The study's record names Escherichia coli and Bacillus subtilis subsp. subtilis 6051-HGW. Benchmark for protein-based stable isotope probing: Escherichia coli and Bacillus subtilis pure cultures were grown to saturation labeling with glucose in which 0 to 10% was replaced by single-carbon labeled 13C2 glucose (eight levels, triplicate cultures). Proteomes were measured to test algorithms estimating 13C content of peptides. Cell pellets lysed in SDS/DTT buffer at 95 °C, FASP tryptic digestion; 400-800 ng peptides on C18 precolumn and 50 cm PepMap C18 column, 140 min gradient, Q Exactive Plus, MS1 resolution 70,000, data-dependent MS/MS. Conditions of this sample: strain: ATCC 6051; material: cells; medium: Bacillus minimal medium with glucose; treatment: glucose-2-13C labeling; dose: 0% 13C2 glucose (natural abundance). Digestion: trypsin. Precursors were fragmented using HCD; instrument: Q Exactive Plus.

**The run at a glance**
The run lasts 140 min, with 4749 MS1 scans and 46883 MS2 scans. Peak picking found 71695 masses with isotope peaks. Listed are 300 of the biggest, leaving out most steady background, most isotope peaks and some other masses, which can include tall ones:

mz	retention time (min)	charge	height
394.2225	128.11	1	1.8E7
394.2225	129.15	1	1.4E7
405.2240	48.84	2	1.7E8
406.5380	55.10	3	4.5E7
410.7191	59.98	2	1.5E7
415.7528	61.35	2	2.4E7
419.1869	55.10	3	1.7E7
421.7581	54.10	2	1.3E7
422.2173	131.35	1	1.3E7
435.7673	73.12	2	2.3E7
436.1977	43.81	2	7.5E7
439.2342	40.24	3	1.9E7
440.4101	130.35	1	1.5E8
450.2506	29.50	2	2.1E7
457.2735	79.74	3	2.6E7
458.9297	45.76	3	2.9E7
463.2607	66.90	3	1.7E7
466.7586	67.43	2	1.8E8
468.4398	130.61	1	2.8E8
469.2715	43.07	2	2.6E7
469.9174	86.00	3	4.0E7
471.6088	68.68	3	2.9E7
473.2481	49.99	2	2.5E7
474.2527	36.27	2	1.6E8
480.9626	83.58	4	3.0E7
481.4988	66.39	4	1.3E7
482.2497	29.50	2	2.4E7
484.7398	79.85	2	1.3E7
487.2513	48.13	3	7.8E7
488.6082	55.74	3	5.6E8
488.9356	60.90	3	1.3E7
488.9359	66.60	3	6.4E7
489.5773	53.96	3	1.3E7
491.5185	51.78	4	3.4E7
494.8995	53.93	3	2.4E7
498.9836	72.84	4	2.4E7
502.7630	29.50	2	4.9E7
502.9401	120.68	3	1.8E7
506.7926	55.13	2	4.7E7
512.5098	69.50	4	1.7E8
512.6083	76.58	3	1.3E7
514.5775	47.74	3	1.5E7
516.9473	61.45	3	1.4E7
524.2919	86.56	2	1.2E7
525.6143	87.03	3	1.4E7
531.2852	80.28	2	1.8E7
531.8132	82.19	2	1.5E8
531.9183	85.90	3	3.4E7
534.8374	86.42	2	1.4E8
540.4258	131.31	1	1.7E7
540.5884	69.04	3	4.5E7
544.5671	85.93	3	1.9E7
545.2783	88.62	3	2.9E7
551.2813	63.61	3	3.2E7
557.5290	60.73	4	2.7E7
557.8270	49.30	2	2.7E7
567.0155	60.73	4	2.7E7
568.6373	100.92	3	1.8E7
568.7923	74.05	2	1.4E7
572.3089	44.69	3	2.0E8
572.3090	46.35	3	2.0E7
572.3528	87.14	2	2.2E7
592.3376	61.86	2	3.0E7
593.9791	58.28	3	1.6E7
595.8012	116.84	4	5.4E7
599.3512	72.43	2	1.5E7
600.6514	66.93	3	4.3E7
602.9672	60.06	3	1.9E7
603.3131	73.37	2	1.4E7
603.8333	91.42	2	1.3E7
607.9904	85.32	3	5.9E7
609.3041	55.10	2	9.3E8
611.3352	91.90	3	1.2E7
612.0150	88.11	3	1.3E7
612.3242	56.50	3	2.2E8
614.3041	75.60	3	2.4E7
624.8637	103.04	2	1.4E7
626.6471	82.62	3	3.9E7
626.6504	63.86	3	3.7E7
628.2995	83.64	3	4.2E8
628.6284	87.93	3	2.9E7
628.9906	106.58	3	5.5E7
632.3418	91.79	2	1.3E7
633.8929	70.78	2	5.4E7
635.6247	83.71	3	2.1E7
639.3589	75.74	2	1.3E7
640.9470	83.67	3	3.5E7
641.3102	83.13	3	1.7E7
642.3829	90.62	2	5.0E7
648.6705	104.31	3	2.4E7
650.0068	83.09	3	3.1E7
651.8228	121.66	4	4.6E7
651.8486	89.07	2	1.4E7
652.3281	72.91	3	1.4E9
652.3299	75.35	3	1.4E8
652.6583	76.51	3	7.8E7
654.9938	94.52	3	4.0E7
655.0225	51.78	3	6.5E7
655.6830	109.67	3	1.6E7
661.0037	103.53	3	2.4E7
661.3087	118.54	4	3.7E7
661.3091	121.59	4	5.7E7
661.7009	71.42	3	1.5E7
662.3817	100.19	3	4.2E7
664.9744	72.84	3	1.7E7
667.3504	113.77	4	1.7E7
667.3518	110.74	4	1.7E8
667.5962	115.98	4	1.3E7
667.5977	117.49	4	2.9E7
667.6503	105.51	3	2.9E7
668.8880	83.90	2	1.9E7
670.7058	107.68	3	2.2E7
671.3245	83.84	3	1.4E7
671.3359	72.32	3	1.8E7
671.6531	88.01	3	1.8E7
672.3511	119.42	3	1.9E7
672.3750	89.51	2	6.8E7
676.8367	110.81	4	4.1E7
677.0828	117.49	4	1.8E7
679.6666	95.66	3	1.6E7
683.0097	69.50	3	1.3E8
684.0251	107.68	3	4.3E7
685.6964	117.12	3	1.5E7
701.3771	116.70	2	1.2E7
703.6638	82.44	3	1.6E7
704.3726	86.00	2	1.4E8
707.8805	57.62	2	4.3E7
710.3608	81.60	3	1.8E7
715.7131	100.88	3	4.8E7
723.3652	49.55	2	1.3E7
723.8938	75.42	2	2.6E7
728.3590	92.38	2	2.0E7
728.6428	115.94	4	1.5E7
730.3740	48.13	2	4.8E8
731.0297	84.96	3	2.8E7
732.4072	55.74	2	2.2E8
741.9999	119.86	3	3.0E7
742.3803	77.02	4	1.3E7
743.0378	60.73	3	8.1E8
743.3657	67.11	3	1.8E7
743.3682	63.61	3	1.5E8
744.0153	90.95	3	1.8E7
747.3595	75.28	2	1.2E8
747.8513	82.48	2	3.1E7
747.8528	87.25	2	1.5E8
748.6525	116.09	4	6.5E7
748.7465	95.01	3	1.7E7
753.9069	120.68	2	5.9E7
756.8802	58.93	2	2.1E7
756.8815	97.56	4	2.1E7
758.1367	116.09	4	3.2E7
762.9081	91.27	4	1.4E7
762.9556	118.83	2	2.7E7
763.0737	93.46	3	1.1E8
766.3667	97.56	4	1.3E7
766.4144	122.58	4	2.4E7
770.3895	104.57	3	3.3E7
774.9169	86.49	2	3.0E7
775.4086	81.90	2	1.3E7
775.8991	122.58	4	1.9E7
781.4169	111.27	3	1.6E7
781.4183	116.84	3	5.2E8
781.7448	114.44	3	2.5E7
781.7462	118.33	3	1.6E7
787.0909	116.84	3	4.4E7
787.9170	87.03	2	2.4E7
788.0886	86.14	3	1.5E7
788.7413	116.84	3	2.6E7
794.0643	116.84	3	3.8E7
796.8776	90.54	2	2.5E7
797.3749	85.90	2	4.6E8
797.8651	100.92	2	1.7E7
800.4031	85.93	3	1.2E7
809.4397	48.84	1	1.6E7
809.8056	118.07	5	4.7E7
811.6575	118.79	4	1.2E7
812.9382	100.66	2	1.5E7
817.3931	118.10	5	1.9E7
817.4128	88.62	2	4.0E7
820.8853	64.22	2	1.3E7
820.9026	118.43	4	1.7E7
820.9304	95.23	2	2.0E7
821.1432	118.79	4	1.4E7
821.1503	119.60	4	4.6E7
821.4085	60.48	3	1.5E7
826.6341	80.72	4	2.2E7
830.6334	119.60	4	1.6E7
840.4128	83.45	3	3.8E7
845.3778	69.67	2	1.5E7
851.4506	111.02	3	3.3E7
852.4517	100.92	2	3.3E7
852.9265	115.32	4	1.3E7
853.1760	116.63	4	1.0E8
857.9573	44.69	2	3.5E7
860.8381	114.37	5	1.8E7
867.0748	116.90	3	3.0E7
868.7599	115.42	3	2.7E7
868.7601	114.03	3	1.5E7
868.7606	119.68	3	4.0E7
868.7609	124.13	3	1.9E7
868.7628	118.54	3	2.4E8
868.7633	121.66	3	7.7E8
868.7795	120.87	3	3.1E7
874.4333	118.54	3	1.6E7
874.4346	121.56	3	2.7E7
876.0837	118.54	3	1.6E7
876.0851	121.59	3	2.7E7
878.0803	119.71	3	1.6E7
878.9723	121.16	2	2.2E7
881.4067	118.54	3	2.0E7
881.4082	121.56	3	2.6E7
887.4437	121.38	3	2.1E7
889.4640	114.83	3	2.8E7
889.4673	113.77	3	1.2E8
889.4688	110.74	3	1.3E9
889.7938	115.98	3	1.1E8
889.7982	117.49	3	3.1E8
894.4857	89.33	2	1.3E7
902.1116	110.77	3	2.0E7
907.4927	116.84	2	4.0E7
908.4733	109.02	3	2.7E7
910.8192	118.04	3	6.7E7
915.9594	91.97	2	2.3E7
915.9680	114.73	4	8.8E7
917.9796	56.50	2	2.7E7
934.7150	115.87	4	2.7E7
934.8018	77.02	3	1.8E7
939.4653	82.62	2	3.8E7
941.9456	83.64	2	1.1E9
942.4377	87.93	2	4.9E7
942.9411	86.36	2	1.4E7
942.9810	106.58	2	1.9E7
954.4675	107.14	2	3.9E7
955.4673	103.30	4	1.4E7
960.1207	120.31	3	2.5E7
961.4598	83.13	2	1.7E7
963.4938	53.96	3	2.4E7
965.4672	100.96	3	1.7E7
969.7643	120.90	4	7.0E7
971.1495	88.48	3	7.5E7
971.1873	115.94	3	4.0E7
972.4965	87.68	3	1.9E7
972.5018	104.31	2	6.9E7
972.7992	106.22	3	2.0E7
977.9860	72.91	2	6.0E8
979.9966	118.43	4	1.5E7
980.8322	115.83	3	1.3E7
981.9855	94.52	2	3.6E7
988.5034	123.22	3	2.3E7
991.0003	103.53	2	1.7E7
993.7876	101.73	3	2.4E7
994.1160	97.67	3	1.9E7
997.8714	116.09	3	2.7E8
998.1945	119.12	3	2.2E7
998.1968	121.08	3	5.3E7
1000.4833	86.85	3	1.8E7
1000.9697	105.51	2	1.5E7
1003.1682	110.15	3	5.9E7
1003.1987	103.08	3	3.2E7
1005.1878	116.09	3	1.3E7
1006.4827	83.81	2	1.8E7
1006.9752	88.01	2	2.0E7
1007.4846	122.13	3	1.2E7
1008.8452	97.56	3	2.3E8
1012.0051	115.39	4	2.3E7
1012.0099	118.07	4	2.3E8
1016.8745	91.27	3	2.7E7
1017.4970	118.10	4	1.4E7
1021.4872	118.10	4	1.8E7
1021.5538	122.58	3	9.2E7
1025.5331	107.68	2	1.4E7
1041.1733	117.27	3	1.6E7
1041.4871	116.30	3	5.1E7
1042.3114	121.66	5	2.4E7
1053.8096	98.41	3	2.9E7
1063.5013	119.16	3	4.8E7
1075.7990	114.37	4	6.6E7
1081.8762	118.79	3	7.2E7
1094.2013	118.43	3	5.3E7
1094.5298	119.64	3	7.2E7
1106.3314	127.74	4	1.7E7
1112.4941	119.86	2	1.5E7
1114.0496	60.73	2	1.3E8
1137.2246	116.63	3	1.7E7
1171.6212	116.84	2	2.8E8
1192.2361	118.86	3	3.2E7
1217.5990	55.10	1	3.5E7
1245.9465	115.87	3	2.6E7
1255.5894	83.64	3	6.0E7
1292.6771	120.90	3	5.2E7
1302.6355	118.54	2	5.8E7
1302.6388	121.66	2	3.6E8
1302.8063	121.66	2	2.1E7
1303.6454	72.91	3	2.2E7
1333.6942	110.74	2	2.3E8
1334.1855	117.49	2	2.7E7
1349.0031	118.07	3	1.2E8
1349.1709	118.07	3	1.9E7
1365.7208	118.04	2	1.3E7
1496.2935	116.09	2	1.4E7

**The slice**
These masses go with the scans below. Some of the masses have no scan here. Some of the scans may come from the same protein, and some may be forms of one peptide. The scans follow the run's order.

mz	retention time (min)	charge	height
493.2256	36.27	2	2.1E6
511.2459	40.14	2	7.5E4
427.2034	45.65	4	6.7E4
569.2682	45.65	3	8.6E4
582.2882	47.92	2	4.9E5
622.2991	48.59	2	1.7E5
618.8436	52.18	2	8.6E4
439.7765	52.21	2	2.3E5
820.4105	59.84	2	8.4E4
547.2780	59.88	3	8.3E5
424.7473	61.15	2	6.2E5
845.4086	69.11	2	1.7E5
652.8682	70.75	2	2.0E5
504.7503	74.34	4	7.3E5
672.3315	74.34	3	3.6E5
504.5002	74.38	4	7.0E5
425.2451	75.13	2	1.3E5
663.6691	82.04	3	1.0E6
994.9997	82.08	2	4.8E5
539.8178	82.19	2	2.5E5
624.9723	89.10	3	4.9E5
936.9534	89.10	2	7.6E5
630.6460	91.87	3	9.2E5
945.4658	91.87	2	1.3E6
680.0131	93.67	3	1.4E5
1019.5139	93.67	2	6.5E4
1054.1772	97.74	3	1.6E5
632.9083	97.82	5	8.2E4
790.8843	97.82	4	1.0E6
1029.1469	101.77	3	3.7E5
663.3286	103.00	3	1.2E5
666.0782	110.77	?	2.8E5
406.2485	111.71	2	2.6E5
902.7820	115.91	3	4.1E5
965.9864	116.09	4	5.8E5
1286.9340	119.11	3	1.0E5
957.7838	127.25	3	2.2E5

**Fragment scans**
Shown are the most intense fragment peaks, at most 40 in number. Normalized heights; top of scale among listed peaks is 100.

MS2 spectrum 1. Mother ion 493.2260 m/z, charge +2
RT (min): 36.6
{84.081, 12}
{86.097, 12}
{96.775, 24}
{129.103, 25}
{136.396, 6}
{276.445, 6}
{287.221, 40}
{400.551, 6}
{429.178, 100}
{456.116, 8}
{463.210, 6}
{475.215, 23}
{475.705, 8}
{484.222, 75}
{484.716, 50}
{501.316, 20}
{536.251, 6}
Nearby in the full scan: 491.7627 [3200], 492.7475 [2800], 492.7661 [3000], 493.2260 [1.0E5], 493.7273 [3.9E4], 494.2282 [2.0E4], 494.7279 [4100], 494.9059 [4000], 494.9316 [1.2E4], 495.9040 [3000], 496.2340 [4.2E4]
Peptide call: no peptide assigned

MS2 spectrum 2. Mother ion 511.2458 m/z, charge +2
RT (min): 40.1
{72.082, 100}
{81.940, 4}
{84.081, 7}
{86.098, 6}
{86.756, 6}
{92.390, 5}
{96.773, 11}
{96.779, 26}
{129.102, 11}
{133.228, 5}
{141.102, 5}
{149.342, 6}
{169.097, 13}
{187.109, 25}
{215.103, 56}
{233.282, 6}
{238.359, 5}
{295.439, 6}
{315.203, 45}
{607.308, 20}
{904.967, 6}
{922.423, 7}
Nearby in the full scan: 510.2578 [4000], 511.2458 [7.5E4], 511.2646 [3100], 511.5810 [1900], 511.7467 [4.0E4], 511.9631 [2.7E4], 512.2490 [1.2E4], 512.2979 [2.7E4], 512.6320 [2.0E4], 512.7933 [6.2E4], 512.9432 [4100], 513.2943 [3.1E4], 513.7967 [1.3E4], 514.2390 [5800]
Peptide call: VDAEEYPAK
Confidence: 99%
Fragment ions: 315.20 is y3, 607.31 is y5, 922.42 is y8, 215.10 is b2, 129.10 is y1-H2O, 187.11 is a2, 141.10 is internal PA-CO, 169.10 is internal PA, 72.08 is Imm-V, 84.08 is Imm-K-NH3

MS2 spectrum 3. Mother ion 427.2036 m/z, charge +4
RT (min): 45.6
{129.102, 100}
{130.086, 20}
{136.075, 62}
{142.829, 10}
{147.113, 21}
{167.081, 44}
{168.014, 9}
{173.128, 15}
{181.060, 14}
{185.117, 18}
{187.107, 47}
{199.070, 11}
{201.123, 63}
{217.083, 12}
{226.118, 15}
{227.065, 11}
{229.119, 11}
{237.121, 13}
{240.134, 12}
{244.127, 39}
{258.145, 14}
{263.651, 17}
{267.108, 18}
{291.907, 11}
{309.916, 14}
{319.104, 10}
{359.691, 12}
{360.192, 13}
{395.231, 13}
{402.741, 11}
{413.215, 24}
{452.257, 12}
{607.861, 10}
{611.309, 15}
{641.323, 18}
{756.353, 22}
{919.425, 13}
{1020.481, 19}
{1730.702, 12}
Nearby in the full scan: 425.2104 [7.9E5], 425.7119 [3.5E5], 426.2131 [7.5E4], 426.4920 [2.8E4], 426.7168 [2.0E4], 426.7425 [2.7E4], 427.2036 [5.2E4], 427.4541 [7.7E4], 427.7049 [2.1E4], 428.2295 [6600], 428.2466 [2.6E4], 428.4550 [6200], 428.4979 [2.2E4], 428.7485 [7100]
Peptide call: VEDVDKTYDDLHEK
Confidence: 99%
Fragment ions: 147.11 is y1, 413.22 is y3, 263.65 is y4^2, 641.32 is y5, 756.35 is y6, 919.43 is y7, 1020.48 is y8, 229.12 is b2, 129.10 is y1-H2O, 130.09 is y1-NH3, 258.15 is y2-H2O, 201.12 is a2, 136.08 is Imm-Y

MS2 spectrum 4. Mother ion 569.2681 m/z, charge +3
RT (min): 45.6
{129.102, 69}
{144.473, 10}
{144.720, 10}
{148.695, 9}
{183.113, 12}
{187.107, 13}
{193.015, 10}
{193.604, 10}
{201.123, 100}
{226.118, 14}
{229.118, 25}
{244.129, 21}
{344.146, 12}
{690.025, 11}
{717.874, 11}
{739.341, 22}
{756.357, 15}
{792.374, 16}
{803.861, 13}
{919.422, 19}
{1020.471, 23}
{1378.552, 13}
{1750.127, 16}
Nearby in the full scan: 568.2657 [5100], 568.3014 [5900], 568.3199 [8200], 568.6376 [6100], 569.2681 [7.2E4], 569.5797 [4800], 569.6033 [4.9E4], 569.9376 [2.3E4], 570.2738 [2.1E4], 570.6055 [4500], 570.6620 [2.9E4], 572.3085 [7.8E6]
Same neutral mass as scan 3, in a different charge state and at about the same time. The peaks in common include that scan's b2, y6, y7 and y8.
Peptide call: VEDVDKTYDDLHEK
Confidence: 90%
Fragment ions: 756.36 is y6, 919.42 is y7, 1020.47 is y8, 739.34 is y12^2, 803.86 is y13^2, 229.12 is b2, 344.15 is b3, 129.10 is y1-H2O, 201.12 is a2, 244.13 is internal DK

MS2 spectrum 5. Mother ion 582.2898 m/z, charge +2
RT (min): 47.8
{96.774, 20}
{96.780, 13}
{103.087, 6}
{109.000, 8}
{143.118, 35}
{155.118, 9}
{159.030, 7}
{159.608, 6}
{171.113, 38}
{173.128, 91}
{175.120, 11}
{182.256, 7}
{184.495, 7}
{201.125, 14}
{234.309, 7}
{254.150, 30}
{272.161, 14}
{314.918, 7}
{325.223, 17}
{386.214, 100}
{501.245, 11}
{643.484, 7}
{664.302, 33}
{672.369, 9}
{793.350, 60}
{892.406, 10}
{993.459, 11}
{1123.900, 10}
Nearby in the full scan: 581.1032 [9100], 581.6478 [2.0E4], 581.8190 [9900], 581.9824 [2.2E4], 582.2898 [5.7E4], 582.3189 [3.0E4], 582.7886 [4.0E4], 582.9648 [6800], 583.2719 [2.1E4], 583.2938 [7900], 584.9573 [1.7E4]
Peptide call: VATVEYDPNR
Confidence: 99%
Fragment ions: 175.12 is y1, 386.21 is y3, 501.25 is y4, 664.30 is y5, 793.35 is y6, 892.41 is y7, 993.46 is y8, 171.11 is b2, 272.16 is b3, 254.15 is b3-H2O, 143.12 is a2, 173.13 is internal TV-CO, 201.13 is internal TV

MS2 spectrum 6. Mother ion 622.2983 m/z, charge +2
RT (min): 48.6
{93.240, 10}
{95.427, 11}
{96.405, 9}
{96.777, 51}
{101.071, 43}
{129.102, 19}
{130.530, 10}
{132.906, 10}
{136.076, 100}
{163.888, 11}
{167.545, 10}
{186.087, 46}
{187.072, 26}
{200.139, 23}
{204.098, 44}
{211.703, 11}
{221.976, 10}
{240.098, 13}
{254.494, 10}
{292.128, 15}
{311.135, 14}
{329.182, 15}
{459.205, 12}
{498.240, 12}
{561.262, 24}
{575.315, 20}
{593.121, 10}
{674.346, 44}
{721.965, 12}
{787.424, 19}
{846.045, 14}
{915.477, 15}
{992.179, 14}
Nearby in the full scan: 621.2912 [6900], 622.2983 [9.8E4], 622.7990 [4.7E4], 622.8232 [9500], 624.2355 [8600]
Peptide call: AKEFVTNSYQG
Confidence: 90%
Fragment ions: 204.10 is y2, 200.14 is b2, 329.18 is b3, 575.32 is b5, 186.09 is y2-H2O, 187.07 is y2-NH3, 101.07 is Imm-Q, 136.08 is Imm-Y

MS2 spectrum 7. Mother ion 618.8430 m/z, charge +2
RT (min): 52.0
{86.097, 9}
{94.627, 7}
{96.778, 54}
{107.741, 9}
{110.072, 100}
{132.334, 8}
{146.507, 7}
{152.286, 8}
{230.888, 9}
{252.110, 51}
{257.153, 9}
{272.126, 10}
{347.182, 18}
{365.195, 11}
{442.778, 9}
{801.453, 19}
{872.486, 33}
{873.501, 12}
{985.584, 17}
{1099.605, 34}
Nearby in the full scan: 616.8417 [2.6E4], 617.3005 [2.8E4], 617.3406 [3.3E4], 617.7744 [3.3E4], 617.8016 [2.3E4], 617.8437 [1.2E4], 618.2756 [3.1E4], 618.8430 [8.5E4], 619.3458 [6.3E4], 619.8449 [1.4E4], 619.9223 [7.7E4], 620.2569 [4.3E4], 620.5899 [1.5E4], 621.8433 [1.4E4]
Peptide call: unidentified

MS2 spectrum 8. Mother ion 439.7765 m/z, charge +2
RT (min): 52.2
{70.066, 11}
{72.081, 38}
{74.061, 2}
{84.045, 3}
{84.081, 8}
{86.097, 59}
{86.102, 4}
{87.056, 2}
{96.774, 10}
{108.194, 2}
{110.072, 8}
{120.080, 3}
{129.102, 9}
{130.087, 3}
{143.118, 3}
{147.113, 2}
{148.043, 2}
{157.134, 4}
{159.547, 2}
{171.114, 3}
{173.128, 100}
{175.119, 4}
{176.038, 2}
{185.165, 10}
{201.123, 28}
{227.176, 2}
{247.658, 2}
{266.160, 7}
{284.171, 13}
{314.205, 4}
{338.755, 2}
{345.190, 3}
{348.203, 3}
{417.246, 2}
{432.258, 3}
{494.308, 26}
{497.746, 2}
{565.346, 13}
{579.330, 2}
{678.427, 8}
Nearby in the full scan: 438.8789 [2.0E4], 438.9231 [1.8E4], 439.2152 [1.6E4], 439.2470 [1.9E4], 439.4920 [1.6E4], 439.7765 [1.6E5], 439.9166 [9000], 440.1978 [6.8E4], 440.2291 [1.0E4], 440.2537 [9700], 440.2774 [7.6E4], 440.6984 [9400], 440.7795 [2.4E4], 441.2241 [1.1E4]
Peptide call: SLLAPLHK
Confidence: 98%
Fragment ions: 147.11 is y1, 284.17 is y2, 494.31 is y4, 247.66 is y4^2, 565.35 is y5, 678.43 is y6, 201.12 is b2, 314.21 is b3, 129.10 is y1-H2O, 130.09 is y1-NH3, 266.16 is y2-H2O, 173.13 is a2, 227.18 is internal LL, 348.20 is internal PLH, 70.07 is Imm-P, 84.08 is Imm-K-NH3, 86.10 is Imm-L/I, 110.07 is Imm-H

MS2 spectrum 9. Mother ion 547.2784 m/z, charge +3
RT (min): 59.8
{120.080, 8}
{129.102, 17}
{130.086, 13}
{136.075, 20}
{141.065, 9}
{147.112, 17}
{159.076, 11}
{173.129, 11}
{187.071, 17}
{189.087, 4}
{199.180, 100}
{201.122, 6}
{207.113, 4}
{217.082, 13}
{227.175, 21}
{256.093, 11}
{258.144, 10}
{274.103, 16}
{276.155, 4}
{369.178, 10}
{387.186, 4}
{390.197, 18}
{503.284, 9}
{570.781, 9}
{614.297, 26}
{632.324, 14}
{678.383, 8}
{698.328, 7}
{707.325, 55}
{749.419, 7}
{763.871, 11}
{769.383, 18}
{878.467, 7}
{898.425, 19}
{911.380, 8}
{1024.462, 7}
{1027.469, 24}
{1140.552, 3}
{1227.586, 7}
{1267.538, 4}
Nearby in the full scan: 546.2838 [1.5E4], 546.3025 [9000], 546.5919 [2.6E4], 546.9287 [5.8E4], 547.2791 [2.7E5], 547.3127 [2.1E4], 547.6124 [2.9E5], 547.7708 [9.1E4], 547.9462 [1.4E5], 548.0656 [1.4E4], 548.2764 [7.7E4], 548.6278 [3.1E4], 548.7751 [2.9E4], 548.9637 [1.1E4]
Peptide call: LLGESLEEHEINEK
Confidence: 99%
Fragment ions: 147.11 is y1, 276.16 is y2, 390.20 is y3, 503.28 is y4, 632.32 is y5, 769.38 is y6, 898.43 is y7, 1027.47 is y8, 1140.55 is y9, 570.78 is y9^2, 1227.59 is y10, 614.30 is y10^2, 707.33 is y12^2, 763.87 is y13^2, 227.18 is b2, 129.10 is y1-H2O, 130.09 is y1-NH3, 258.14 is y2-H2O, 698.33 is y12-H2O^2, 199.18 is a2, 159.08 is internal GE-CO, 173.13 is internal SL-CO, 187.07 is internal GE, 189.09 is internal ES-CO, 201.12 is internal SL, 217.08 is internal ES, 256.09 is internal GES-H2O, 274.10 is internal GES, 387.19 is internal LGES

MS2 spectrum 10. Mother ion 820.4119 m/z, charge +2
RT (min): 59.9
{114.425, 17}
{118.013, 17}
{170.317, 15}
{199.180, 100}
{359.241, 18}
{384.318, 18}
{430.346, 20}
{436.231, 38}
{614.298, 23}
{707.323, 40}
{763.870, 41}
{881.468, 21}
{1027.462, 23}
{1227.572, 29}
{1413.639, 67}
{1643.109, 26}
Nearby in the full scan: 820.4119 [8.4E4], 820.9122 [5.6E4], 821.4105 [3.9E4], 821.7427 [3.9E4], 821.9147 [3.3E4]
The same neutral mass as scan 9, at another charge and at about the same time. Recurring here: scan 9's y8, y10, y10^2, y12^2 and y13^2.
Peptide call: LLGESLEEHEINEK
Confidence: 90%
Fragment ions: 1027.46 is y8, 1227.57 is y10, 614.30 is y10^2, 1413.64 is y12, 707.32 is y12^2, 763.87 is y13^2, 199.18 is a2

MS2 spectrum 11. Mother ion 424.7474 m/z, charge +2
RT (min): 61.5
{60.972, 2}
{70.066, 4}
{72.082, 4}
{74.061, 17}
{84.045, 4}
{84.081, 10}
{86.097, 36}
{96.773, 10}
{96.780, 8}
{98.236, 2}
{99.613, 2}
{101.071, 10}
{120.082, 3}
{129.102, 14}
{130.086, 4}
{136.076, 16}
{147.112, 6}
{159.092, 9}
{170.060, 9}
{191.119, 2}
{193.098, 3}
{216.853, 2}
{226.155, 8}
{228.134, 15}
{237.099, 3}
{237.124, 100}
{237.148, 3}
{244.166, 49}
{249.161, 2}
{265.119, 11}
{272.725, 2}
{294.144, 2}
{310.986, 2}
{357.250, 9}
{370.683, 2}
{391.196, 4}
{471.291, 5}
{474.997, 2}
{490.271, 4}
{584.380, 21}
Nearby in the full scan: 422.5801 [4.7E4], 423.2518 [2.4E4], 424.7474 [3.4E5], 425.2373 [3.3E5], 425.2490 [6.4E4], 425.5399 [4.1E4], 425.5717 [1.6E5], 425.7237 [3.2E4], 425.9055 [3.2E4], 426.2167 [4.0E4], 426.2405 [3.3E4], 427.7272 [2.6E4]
Peptide call: TYLNLPK
Confidence: 99%
Fragment ions: 147.11 is y1, 244.17 is y2, 357.25 is y3, 471.29 is y4, 584.38 is y5, 265.12 is b2, 129.10 is y1-H2O, 130.09 is y1-NH3, 226.16 is y2-H2O, 74.06 is a1, 237.12 is a2, 228.13 is internal LN, 391.20 is internal YLN, 70.07 is Imm-P, 84.08 is Imm-K-NH3, 86.10 is Imm-L/I, 136.08 is Imm-Y

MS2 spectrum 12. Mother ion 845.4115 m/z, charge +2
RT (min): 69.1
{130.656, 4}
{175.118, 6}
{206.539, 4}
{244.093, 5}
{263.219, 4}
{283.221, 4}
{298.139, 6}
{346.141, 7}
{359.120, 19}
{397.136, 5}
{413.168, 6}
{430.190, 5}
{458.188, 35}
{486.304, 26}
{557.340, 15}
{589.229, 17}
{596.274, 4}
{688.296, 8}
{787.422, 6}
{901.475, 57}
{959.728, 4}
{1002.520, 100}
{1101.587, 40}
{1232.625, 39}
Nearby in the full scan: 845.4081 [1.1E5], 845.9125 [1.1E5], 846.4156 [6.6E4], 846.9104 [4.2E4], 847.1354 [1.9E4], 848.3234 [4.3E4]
Peptide call: GDADVMVTGGTEAPLTR
Confidence: 99%
Fragment ions: 175.12 is y1, 486.30 is y4, 557.34 is y5, 901.48 is y9, 1002.52 is y10, 1101.59 is y11, 1232.63 is y12, 244.09 is b3, 359.12 is b4, 458.19 is b5, 589.23 is b6, 688.30 is b7, 430.19 is a5, 298.14 is internal EAP, 346.14 is internal DVM

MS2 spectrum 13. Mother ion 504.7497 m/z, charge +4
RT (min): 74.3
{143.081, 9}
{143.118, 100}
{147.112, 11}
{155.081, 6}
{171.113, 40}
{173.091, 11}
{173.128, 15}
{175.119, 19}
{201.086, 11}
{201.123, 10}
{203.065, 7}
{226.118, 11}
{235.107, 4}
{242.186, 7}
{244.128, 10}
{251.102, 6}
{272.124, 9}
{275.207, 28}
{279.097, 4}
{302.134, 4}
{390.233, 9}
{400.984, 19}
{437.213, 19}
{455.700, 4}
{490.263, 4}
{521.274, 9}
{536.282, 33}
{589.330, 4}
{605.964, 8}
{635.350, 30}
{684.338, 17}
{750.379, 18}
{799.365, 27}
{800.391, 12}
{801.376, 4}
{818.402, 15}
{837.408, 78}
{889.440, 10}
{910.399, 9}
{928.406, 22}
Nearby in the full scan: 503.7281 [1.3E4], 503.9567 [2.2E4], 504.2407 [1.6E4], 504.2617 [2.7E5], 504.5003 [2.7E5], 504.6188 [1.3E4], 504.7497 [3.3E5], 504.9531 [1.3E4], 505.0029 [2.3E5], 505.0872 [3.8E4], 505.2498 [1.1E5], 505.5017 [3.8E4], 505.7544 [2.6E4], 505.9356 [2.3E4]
Peptide call: VAAELKDFNVEDYMDKK via the M+1 peak
Confidence: 98%
Fragment ions: 147.11 is y1, 275.21 is y2, 390.23 is y3, 521.27 is y4, 684.34 is y5, 799.37 is y6, 928.41 is y7, 171.11 is b2, 910.40 is y7-H2O, 455.70 is y7-H2O^2, 143.12 is a2, 143.08 is internal AA, 173.09 is internal AE-CO, 201.09 is internal AE, 242.19 is internal LK, 244.13 is internal KD, 251.10 is internal DY-CO, 272.12 is internal AAE, 279.10 is internal DY

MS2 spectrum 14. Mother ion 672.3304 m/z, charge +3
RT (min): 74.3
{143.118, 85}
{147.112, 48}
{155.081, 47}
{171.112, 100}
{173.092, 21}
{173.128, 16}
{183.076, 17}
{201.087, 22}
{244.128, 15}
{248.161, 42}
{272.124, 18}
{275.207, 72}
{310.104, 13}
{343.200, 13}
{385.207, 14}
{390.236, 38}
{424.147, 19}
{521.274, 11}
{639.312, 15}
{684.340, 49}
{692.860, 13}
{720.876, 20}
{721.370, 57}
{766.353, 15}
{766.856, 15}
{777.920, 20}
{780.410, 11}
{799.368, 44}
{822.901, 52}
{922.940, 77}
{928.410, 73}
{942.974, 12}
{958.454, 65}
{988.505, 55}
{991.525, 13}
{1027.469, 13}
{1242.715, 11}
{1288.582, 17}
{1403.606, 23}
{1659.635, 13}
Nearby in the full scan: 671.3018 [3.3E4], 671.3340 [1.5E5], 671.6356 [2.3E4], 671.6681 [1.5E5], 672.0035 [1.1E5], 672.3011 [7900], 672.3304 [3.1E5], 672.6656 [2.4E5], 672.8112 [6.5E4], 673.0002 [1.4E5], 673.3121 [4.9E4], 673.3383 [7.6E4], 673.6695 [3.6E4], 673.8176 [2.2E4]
Peptide call: VAAELKDFNVEDYMDKK
Confidence: 99%
Fragment ions: 147.11 is y1, 275.21 is y2, 390.24 is y3, 521.27 is y4, 684.34 is y5, 799.37 is y6, 928.41 is y7, 1027.47 is y8, 1288.58 is y10, 1403.61 is y11, 766.35 is y12^2, 822.90 is y13^2, 922.94 is y15^2, 958.45 is y16^2, 171.11 is b2, 988.51 is b9, 143.12 is a2, 173.09 is internal AE-CO, 183.08 is internal AE-H2O, 201.09 is internal AE, 244.13 is internal KD, 272.12 is internal AAE, 385.21 is internal AAEL, 766.86 is y12^2 M+1

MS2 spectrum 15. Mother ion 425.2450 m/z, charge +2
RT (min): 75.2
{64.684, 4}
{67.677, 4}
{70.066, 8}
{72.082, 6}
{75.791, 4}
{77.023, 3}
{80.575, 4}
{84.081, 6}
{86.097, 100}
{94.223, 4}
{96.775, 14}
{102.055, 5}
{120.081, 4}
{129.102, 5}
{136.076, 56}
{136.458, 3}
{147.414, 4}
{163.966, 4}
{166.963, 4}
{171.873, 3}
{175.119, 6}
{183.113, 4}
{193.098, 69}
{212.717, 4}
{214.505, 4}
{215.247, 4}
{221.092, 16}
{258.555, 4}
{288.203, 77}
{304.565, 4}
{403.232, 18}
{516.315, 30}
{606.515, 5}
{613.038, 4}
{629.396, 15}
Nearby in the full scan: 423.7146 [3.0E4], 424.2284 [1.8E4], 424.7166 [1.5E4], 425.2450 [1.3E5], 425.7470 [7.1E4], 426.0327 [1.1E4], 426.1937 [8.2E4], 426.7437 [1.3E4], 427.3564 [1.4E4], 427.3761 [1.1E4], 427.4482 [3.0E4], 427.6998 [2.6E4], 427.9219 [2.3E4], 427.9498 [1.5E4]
Peptide call: GYILDLR
Confidence: 50%
Lower-ranked matches: GYLLDIR (prob. 50%)
I/L variants: identical fragment masses.
Fragment ions (best match): 175.12 is y1, 288.20 is y2, 403.23 is y3, 516.32 is y4, 629.40 is y5, 221.09 is b2, 193.10 is a2, 86.10 is Imm-L/I, 136.08 is Imm-Y

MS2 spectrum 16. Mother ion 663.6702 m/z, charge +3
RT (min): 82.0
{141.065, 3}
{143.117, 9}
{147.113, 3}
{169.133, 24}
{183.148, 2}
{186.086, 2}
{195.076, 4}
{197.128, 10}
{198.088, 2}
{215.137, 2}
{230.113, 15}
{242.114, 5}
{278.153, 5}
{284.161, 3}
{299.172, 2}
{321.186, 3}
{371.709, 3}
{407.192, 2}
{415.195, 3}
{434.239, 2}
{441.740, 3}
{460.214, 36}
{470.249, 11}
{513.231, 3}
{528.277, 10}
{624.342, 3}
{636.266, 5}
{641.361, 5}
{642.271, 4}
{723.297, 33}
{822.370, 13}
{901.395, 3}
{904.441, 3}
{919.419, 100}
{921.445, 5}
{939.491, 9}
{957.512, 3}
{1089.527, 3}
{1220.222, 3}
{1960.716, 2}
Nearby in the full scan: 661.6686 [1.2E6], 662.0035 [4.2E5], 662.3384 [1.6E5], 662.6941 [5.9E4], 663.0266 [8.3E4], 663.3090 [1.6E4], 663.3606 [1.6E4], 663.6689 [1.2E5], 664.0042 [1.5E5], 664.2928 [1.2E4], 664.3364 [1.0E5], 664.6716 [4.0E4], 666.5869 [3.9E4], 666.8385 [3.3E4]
Peptide call: TQANILTGTGLPVSNDEMK
Confidence: 99%
Fragment ions: 147.11 is y1, 278.15 is y2, 407.19 is y3, 636.27 is y5, 723.30 is y6, 822.37 is y7, 919.42 is y8, 460.21 is y8^2, 1089.53 is y10, 230.11 is b2, 415.20 is b4, 528.28 is b5, 641.36 is b6, 624.34 is b6-NH3, 939.49 is b10-H2O, 169.13 is internal PV-CO, 186.09 is internal AN, 197.13 is internal PV, 215.14 is internal LT, 284.16 is internal PVS, 299.17 is internal ANI, 513.23 is internal PVSND, 642.27 is internal PVSNDE

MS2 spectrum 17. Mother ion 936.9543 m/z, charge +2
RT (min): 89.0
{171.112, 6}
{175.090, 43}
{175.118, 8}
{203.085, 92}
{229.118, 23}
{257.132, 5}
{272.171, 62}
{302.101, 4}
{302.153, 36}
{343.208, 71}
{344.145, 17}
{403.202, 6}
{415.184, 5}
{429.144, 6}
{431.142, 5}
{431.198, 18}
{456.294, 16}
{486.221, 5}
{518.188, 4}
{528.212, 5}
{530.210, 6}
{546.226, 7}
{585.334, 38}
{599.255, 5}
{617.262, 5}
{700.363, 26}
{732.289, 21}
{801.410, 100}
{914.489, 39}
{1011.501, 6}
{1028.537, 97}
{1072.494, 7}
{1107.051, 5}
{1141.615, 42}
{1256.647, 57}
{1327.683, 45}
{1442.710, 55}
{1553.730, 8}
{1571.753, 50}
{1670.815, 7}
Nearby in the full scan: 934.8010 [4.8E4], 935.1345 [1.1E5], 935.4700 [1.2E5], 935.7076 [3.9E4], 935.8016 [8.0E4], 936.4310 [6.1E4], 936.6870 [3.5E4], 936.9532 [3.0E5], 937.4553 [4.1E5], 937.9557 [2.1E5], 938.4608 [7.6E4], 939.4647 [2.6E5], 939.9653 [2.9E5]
Peptide call: MAVEDADLNITDEIAPR
Confidence: 99%
Fragment ions: 175.12 is y1, 272.17 is y2, 343.21 is y3, 456.29 is y4, 585.33 is y5, 700.36 is y6, 801.41 is y7, 914.49 is y8, 1028.54 is y9, 1141.62 is y10, 1256.65 is y11, 1327.68 is y12, 1442.71 is y13, 1571.75 is y14, 1670.82 is y15, 203.09 is b2, 302.15 is b3, 431.20 is b4, 546.23 is b5, 617.26 is b6, 732.29 is b7, 1072.49 is b10, 1011.50 is y9-NH3, 1553.73 is y14-H2O, 528.21 is b5-H2O, 599.26 is b6-H2O, 175.09 is a2, 403.20 is a4, 171.11 is internal AV, 229.12 is internal VE, 302.10 is internal DAD, 344.15 is internal VED, 415.18 is internal AVED, 431.14 is internal EDAD

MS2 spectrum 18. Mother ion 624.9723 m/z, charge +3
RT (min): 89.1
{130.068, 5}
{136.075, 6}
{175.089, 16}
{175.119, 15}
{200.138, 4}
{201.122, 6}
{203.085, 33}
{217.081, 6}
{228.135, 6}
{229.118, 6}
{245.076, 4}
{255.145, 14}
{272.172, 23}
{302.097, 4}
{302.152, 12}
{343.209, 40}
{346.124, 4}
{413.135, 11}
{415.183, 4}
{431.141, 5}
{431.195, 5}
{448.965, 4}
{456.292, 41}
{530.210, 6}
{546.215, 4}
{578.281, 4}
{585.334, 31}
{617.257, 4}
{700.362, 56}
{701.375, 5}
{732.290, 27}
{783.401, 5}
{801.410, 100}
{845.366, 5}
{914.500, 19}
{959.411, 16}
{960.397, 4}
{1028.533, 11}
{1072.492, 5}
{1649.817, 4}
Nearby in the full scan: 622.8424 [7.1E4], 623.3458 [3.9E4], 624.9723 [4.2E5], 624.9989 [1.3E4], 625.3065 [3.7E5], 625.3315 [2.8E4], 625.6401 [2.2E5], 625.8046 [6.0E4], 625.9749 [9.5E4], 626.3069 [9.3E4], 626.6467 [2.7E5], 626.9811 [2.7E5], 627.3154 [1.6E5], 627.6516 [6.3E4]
Same neutral mass as scan 17, at another charge and at about the same time. Recurring here: that scan's y2, y3, y4, y5, y6, y7, y8 and y9.
Peptide call: MAVEDADLNITDEIAPR
Confidence: 99%
Fragment ions: 175.12 is y1, 272.17 is y2, 343.21 is y3, 456.29 is y4, 585.33 is y5, 700.36 is y6, 801.41 is y7, 914.50 is y8, 1028.53 is y9, 203.09 is b2, 302.15 is b3, 431.20 is b4, 617.26 is b6, 732.29 is b7, 845.37 is b8, 959.41 is b9, 1072.49 is b10, 255.15 is y2-NH3, 783.40 is y7-H2O, 175.09 is a2, 200.14 is internal LN-CO, 201.12 is internal VE-CO, 217.08 is internal TD, 228.14 is internal LN, 229.12 is internal VE, 245.08 is internal ED, 302.10 is internal DAD, 346.12 is internal TDE, 415.18 is internal AVED, 431.14 is internal EDAD

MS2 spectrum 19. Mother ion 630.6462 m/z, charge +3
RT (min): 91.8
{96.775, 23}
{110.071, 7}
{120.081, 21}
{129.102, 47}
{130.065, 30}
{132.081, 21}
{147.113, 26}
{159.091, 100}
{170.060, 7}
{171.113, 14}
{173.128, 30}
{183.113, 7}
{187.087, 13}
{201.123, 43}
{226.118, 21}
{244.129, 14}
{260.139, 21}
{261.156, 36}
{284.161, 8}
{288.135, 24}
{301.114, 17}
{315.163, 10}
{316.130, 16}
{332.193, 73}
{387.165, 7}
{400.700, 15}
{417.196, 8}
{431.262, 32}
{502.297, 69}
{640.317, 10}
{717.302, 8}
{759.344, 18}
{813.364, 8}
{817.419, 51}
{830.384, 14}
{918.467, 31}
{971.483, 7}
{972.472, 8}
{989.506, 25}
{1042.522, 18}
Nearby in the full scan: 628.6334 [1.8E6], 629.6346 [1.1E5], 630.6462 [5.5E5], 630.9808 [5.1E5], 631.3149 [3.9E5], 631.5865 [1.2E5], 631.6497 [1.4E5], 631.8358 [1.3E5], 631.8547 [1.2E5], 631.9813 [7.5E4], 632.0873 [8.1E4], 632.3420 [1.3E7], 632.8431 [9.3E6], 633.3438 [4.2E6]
Peptide call: LSTDLDNAAATWEAVANK
Confidence: 99%
Fragment ions: 147.11 is y1, 261.16 is y2, 332.19 is y3, 431.26 is y4, 502.30 is y5, 817.42 is y7, 918.47 is y8, 989.51 is y9, 201.12 is b2, 417.20 is b4, 759.34 is b7, 830.38 is b8, 972.47 is b10, 129.10 is y1-H2O, 244.13 is y2-NH3, 315.16 is y3-NH3, 400.70 is y7-NH3^2, 971.48 is y9-H2O, 1042.52 is y10-H2O, 183.11 is b2-H2O, 284.16 is b3-H2O, 813.36 is b8-NH3, 173.13 is a2, 171.11 is internal AV, 260.14 is internal TW-CO, 288.14 is internal TW, 301.11 is internal DNA, 316.13 is internal WE, 387.17 is internal WEA, 159.09 is Imm-W

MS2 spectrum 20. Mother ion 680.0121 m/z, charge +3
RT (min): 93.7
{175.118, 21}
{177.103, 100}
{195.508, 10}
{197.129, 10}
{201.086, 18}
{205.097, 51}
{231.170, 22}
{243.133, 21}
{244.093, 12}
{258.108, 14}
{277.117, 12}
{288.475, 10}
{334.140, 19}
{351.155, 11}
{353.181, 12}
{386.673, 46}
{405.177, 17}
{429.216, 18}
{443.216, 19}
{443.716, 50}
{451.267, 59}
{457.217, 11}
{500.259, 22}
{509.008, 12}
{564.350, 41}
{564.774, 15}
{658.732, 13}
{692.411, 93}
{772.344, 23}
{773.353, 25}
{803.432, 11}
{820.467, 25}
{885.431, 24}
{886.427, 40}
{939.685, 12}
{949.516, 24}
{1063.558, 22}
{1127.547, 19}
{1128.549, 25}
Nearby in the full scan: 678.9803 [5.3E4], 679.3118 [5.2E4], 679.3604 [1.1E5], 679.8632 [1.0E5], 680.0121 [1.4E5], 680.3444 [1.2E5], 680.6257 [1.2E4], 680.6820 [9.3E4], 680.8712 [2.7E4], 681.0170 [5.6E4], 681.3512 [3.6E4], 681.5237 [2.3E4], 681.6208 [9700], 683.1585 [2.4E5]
Peptide call: GFEALGAEVTNEQGAIYLR
Confidence: 99%
Fragment ions: 175.12 is y1, 451.27 is y3, 564.35 is y4, 692.41 is y6, 820.47 is y7, 949.52 is y8, 1063.56 is y9, 205.10 is b2, 334.14 is b3, 405.18 is b4, 177.10 is a2, 201.09 is internal EA, 244.09 is internal NE, 258.11 is internal EQ, 277.12 is internal FE
Probable second peptide in the scan: RGDGAPM(ox)AIIELV, 2+, precursor 679.36. Ions: 231.17 is y2, 457.22 is b5, 772.34 is b8, 885.43 is b9, 1127.55 is b11

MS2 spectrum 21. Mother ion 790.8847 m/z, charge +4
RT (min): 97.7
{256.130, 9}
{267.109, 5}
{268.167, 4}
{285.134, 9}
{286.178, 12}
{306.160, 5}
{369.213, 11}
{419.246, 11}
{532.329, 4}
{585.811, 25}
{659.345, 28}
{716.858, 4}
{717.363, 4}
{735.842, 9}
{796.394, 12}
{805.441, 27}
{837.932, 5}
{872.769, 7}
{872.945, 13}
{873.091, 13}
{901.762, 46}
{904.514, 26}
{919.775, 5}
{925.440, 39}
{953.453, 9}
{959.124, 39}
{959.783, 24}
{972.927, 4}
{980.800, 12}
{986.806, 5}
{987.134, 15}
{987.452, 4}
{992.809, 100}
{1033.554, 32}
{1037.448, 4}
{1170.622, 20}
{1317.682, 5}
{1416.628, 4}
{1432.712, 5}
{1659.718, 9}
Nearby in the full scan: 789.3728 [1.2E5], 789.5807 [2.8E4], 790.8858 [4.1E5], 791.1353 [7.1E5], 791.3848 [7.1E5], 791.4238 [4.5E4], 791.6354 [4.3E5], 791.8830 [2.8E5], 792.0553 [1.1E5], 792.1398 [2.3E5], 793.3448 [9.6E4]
Peptide call: AITTASNDQDRQDAIQDFHEVC(cam)LILMR
Confidence: 99%
Fragment ions: 306.16 is y2, 419.25 is y3, 532.33 is y4, 805.44 is y6, 904.51 is y7, 1033.55 is y8, 1170.62 is y9, 585.81 is y9^2, 1317.68 is y10, 1432.71 is y11, 716.86 is y11^2, 872.95 is y14^2, 796.39 is y19^3, 901.76 is y22^3, 925.44 is y23^3, 959.12 is y24^3, 992.81 is y25^3, 286.18 is b3, 659.35 is b7, 1416.63 is b13, 268.17 is b3-H2O, 369.21 is b4-H2O, 987.45 is b18-NH3^2, 267.11 is internal HE, 285.13 is internal FH, 717.36 is y11^2 M+1

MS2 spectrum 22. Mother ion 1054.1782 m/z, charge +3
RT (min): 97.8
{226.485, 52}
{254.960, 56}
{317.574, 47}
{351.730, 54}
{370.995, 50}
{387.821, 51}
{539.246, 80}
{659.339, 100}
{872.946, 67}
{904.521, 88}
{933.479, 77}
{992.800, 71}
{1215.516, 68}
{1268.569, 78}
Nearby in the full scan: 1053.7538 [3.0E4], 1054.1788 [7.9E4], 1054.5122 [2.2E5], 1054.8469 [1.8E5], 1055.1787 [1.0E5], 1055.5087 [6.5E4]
The same neutral mass as scan 21, in a different charge state and at about the same time. Shared peaks include scan 21's b7, y7, y14^2 and y25^3.
Peptide call: AITTASNDQDRQDAIQDFHEVC(cam)LILMR
Confidence: 60%
Lower-ranked matches: none of these (prob. 40%)
Fragment ions: 904.52 is y7, 872.95 is y14^2, 992.80 is y25^3, 659.34 is b7

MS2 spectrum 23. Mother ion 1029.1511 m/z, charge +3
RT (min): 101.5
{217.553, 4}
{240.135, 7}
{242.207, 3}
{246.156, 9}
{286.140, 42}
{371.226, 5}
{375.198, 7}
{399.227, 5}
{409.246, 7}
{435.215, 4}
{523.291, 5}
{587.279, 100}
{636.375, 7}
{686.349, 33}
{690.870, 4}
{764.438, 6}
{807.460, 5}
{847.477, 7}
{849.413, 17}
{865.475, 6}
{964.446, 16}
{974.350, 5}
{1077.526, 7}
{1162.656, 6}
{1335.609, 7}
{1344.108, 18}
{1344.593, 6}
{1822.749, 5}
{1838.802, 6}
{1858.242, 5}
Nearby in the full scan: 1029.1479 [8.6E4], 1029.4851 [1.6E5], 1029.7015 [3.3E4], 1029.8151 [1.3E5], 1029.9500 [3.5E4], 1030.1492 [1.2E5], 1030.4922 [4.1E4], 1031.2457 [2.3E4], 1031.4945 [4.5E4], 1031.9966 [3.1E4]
Peptide call: EGVIPPTINIQTPDEEC(cam)DLDYVPDEAR
Confidence: 90%
Fragment ions: 246.16 is y2, 375.20 is y3, 587.28 is y5, 686.35 is y6, 849.41 is y7, 964.45 is y8, 1077.53 is y9, 1822.75 is y15, 1344.11 is y23^2, 286.14 is b3, 399.23 is b4, 807.46 is b8, 1162.66 is b11, 1335.61 is y23-NH3^2, 409.25 is internal IPPT, 523.29 is internal PPTIN, 636.38 is internal PPTINI

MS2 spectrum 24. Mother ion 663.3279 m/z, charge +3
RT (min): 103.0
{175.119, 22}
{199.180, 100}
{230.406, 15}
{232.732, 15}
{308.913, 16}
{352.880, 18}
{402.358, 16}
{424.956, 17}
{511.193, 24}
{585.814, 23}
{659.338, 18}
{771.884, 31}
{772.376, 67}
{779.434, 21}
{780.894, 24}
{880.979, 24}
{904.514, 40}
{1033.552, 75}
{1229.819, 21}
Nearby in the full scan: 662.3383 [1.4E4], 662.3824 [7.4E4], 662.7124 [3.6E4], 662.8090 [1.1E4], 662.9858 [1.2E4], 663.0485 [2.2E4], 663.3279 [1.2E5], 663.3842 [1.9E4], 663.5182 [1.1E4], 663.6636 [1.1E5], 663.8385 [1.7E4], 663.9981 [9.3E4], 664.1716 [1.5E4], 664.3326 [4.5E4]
Against scan 21, the neutral mass is about 1172.55 Da lighter. The peaks in common include that scan's y7, y8 and y9^2.
Peptide call: QDAIQDFHEVC(cam)LILMR
Confidence: 90%
Fragment ions: 175.12 is y1, 904.51 is y7, 1033.55 is y8, 585.81 is y9^2, 659.34 is y10^2, 780.89 is y12^2, 771.88 is y12-H2O^2, 772.38 is y12-NH3^2

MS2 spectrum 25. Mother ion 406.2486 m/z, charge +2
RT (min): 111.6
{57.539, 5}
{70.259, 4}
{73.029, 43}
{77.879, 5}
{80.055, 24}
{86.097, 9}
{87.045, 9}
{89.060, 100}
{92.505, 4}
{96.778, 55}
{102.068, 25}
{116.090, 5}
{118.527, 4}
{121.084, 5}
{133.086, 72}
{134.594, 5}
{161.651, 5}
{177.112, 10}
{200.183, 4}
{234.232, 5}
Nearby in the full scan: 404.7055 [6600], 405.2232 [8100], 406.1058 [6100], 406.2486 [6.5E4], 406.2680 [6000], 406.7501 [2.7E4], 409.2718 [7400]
Peptide call: not identified

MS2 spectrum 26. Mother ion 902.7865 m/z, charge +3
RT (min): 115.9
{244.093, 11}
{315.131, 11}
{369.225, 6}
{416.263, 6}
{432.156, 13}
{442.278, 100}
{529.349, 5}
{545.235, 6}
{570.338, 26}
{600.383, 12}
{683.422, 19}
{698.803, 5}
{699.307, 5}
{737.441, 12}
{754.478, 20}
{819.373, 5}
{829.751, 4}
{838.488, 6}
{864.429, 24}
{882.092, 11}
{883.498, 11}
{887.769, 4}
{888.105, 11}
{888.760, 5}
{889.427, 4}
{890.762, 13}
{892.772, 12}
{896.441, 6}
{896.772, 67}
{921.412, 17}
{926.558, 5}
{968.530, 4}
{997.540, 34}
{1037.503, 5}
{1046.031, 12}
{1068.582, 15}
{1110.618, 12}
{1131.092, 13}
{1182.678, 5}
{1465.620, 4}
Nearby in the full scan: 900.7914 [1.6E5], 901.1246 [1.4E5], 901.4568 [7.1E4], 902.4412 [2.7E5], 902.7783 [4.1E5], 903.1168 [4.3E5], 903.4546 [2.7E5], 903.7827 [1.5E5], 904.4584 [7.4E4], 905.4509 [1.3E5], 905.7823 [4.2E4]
Peptide call: MANDIYNVGSTTSELINEALQPGLR
Confidence: 90%
Fragment ions: 442.28 is y4, 570.34 is y5, 683.42 is y6, 883.50 is y8, 997.54 is y9, 1110.62 is y10, 432.16 is b4, 545.24 is b5, 921.41 is b8, 737.44 is y7-NH3, 369.23 is y7-NH3^2, 1465.62 is b14-H2O, 896.77 is precursor-H2O^3, 244.09 is internal NE, 315.13 is internal NEA

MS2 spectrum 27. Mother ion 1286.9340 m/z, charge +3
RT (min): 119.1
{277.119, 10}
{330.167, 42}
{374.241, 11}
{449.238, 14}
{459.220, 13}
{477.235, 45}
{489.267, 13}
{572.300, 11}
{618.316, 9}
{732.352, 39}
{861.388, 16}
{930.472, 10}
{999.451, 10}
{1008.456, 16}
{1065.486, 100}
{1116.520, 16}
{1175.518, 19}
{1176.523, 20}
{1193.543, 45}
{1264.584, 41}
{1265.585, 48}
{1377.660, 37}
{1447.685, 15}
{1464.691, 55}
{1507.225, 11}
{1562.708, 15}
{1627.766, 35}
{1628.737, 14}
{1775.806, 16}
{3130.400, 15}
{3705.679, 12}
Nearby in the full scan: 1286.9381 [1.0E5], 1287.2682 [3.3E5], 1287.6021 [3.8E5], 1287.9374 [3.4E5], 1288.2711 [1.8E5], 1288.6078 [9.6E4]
Peptide call: SLEFIEQTEGNWHSIANQFYSLAQGFENEDINK
Confidence: 90%
Fragment ions: 374.24 is y3, 489.27 is y4, 618.32 is y5, 732.35 is y6, 861.39 is y7, 1008.46 is y8, 1065.49 is y9, 1193.54 is y10, 1264.58 is y11, 1377.66 is y12, 1464.69 is y13, 1627.77 is y14, 330.17 is b3, 477.24 is b4, 1116.52 is b19^2, 1175.52 is y10-H2O, 1176.52 is y10-NH3, 1447.69 is y13-NH3, 459.22 is b4-H2O, 572.30 is b5-H2O, 930.47 is b8-H2O, 449.24 is a4, 277.12 is internal EF, 1265.59 is y11 M+1

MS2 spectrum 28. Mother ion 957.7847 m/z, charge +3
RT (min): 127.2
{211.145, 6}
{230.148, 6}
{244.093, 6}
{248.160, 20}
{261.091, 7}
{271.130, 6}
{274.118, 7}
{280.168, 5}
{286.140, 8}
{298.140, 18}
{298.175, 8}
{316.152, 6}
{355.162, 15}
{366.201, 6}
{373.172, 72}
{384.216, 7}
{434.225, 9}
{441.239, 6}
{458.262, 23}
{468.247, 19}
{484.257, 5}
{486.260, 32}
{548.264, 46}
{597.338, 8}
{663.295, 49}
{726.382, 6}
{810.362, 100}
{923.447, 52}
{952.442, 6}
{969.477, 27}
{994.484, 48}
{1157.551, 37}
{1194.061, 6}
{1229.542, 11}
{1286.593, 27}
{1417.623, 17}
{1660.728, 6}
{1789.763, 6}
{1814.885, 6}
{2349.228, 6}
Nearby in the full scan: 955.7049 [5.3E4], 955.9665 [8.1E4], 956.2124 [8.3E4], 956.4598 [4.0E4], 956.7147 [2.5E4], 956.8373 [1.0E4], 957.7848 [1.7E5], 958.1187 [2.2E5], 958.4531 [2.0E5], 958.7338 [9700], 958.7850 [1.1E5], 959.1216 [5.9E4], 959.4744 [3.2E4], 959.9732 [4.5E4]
Peptide call: DSLGLPISWLENEMEYALFDNGETK
Confidence: 99%
Fragment ions: 248.16 is y2, 434.23 is y4, 548.26 is y5, 663.30 is y6, 810.36 is y7, 923.45 is y8, 994.48 is y9, 1157.55 is y10, 1286.59 is y11, 1417.62 is y12, 1660.73 is y14, 1789.76 is y15, 316.15 is b3, 373.17 is b4, 486.26 is b5, 230.15 is y2-H2O, 298.14 is b3-H2O, 355.16 is b4-H2O, 468.25 is b5-H2O, 458.26 is a5, 211.15 is internal LP, 244.09 is internal EN, 261.09 is internal EM, 274.12 is internal SW, 280.17 is internal PIS-H2O, 298.18 is internal PIS, 484.26 is internal PISW, 597.34 is internal PISWL, 726.38 is internal PISWLE

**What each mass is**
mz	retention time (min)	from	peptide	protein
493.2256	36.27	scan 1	unassigned	-
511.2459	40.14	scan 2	VDAEEYPAK	fabF
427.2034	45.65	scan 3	VEDVDKTYDDLHEK	yraH
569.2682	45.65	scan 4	VEDVDKTYDDLHEK	yraH
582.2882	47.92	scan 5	VATVEYDPNR	rplB
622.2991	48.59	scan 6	AKEFVTNSYQG	yokG (or a close relative)
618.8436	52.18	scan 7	unassigned	-
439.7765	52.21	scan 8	SLLAPLHK	rplB
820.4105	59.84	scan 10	LLGESLEEHEINEK	yokG
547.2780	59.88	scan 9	LLGESLEEHEINEK	yokG
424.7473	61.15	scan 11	TYLNLPK	yokG
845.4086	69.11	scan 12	GDADVMVTGGTEAPLTR	fabF
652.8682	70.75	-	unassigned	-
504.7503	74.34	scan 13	VAAELKDFNVEDYMDKK via the M+1 peak	fabF
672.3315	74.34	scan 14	VAAELKDFNVEDYMDKK	fabF
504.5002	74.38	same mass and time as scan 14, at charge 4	VAAELKDFNVEDYMDKK	fabF
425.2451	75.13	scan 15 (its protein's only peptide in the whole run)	GYILDLR (I or L uncertain)	ctpA (or a close relative) (rests on one peptide)
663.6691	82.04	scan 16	TQANILTGTGLPVSNDEMK	yokG
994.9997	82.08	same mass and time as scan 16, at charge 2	TQANILTGTGLPVSNDEMK	yokG
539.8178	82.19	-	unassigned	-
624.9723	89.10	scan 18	MAVEDADLNITDEIAPR	fabF
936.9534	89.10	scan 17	MAVEDADLNITDEIAPR	fabF
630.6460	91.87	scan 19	LSTDLDNAAATWEAVANK	yokG
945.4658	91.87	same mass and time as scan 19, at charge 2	LSTDLDNAAATWEAVANK	yokG
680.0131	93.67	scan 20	GFEALGAEVTNEQGAIYLR	murAB
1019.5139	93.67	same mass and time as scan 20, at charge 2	GFEALGAEVTNEQGAIYLR	murAB
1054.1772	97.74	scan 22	AITTASNDQDRQDAIQDFHEVC(cam)LILMR (uncertain)	yokG, if the peptide is right
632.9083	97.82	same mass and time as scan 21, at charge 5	AITTASNDQDRQDAIQDFHEVC(cam)LILMR	yokG
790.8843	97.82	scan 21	AITTASNDQDRQDAIQDFHEVC(cam)LILMR	yokG
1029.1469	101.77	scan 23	EGVIPPTINIQTPDEEC(cam)DLDYVPDEAR	fabF
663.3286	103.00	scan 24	QDAIQDFHEVC(cam)LILMR	yokG
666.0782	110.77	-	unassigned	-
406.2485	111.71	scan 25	unassigned	-
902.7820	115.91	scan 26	MANDIYNVGSTTSELINEALQPGLR	yokG
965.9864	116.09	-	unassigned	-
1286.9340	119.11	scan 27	SLEFIEQTEGNWHSIANQFYSLAQGFENEDINK	yokG
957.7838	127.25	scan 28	DSLGLPISWLENEMEYALFDNGETK	yraH

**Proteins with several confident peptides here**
- Scans 2, 12, 13, 14, 17, 18 and 23: 5 peptides of 3-oxoacyl-[acyl-carrier-protein] synthase 2 (fabF, O34340). These scans cover residues 41-66, 84-100, 181-197 and 359-385 of its 413 residues.
- Scans 3, 4 and 28: 2 peptides of Uncharacterized protein YraH (yraH, O07918). These scans cover residues 22-46 and 80-93 of its 128 residues.
- Scans 5 and 8: 2 peptides of Large ribosomal subunit protein uL2 (rplB, P42919). These scans cover residues 32-39 and 78-87 of its 277 residues.
- Scans 6, 9, 10, 11, 16, 19, 21, 24, 26 and 27: 9 peptides of SPbeta prophage-derived pesticidal crystal protein-like YokG (yokG, O32000). These scans cover residues 34-59, 95-146, 212-225 and 296-357 of its 357 residues. 1 of the peptides could also come from a close relative. Scan 22 may belong here too.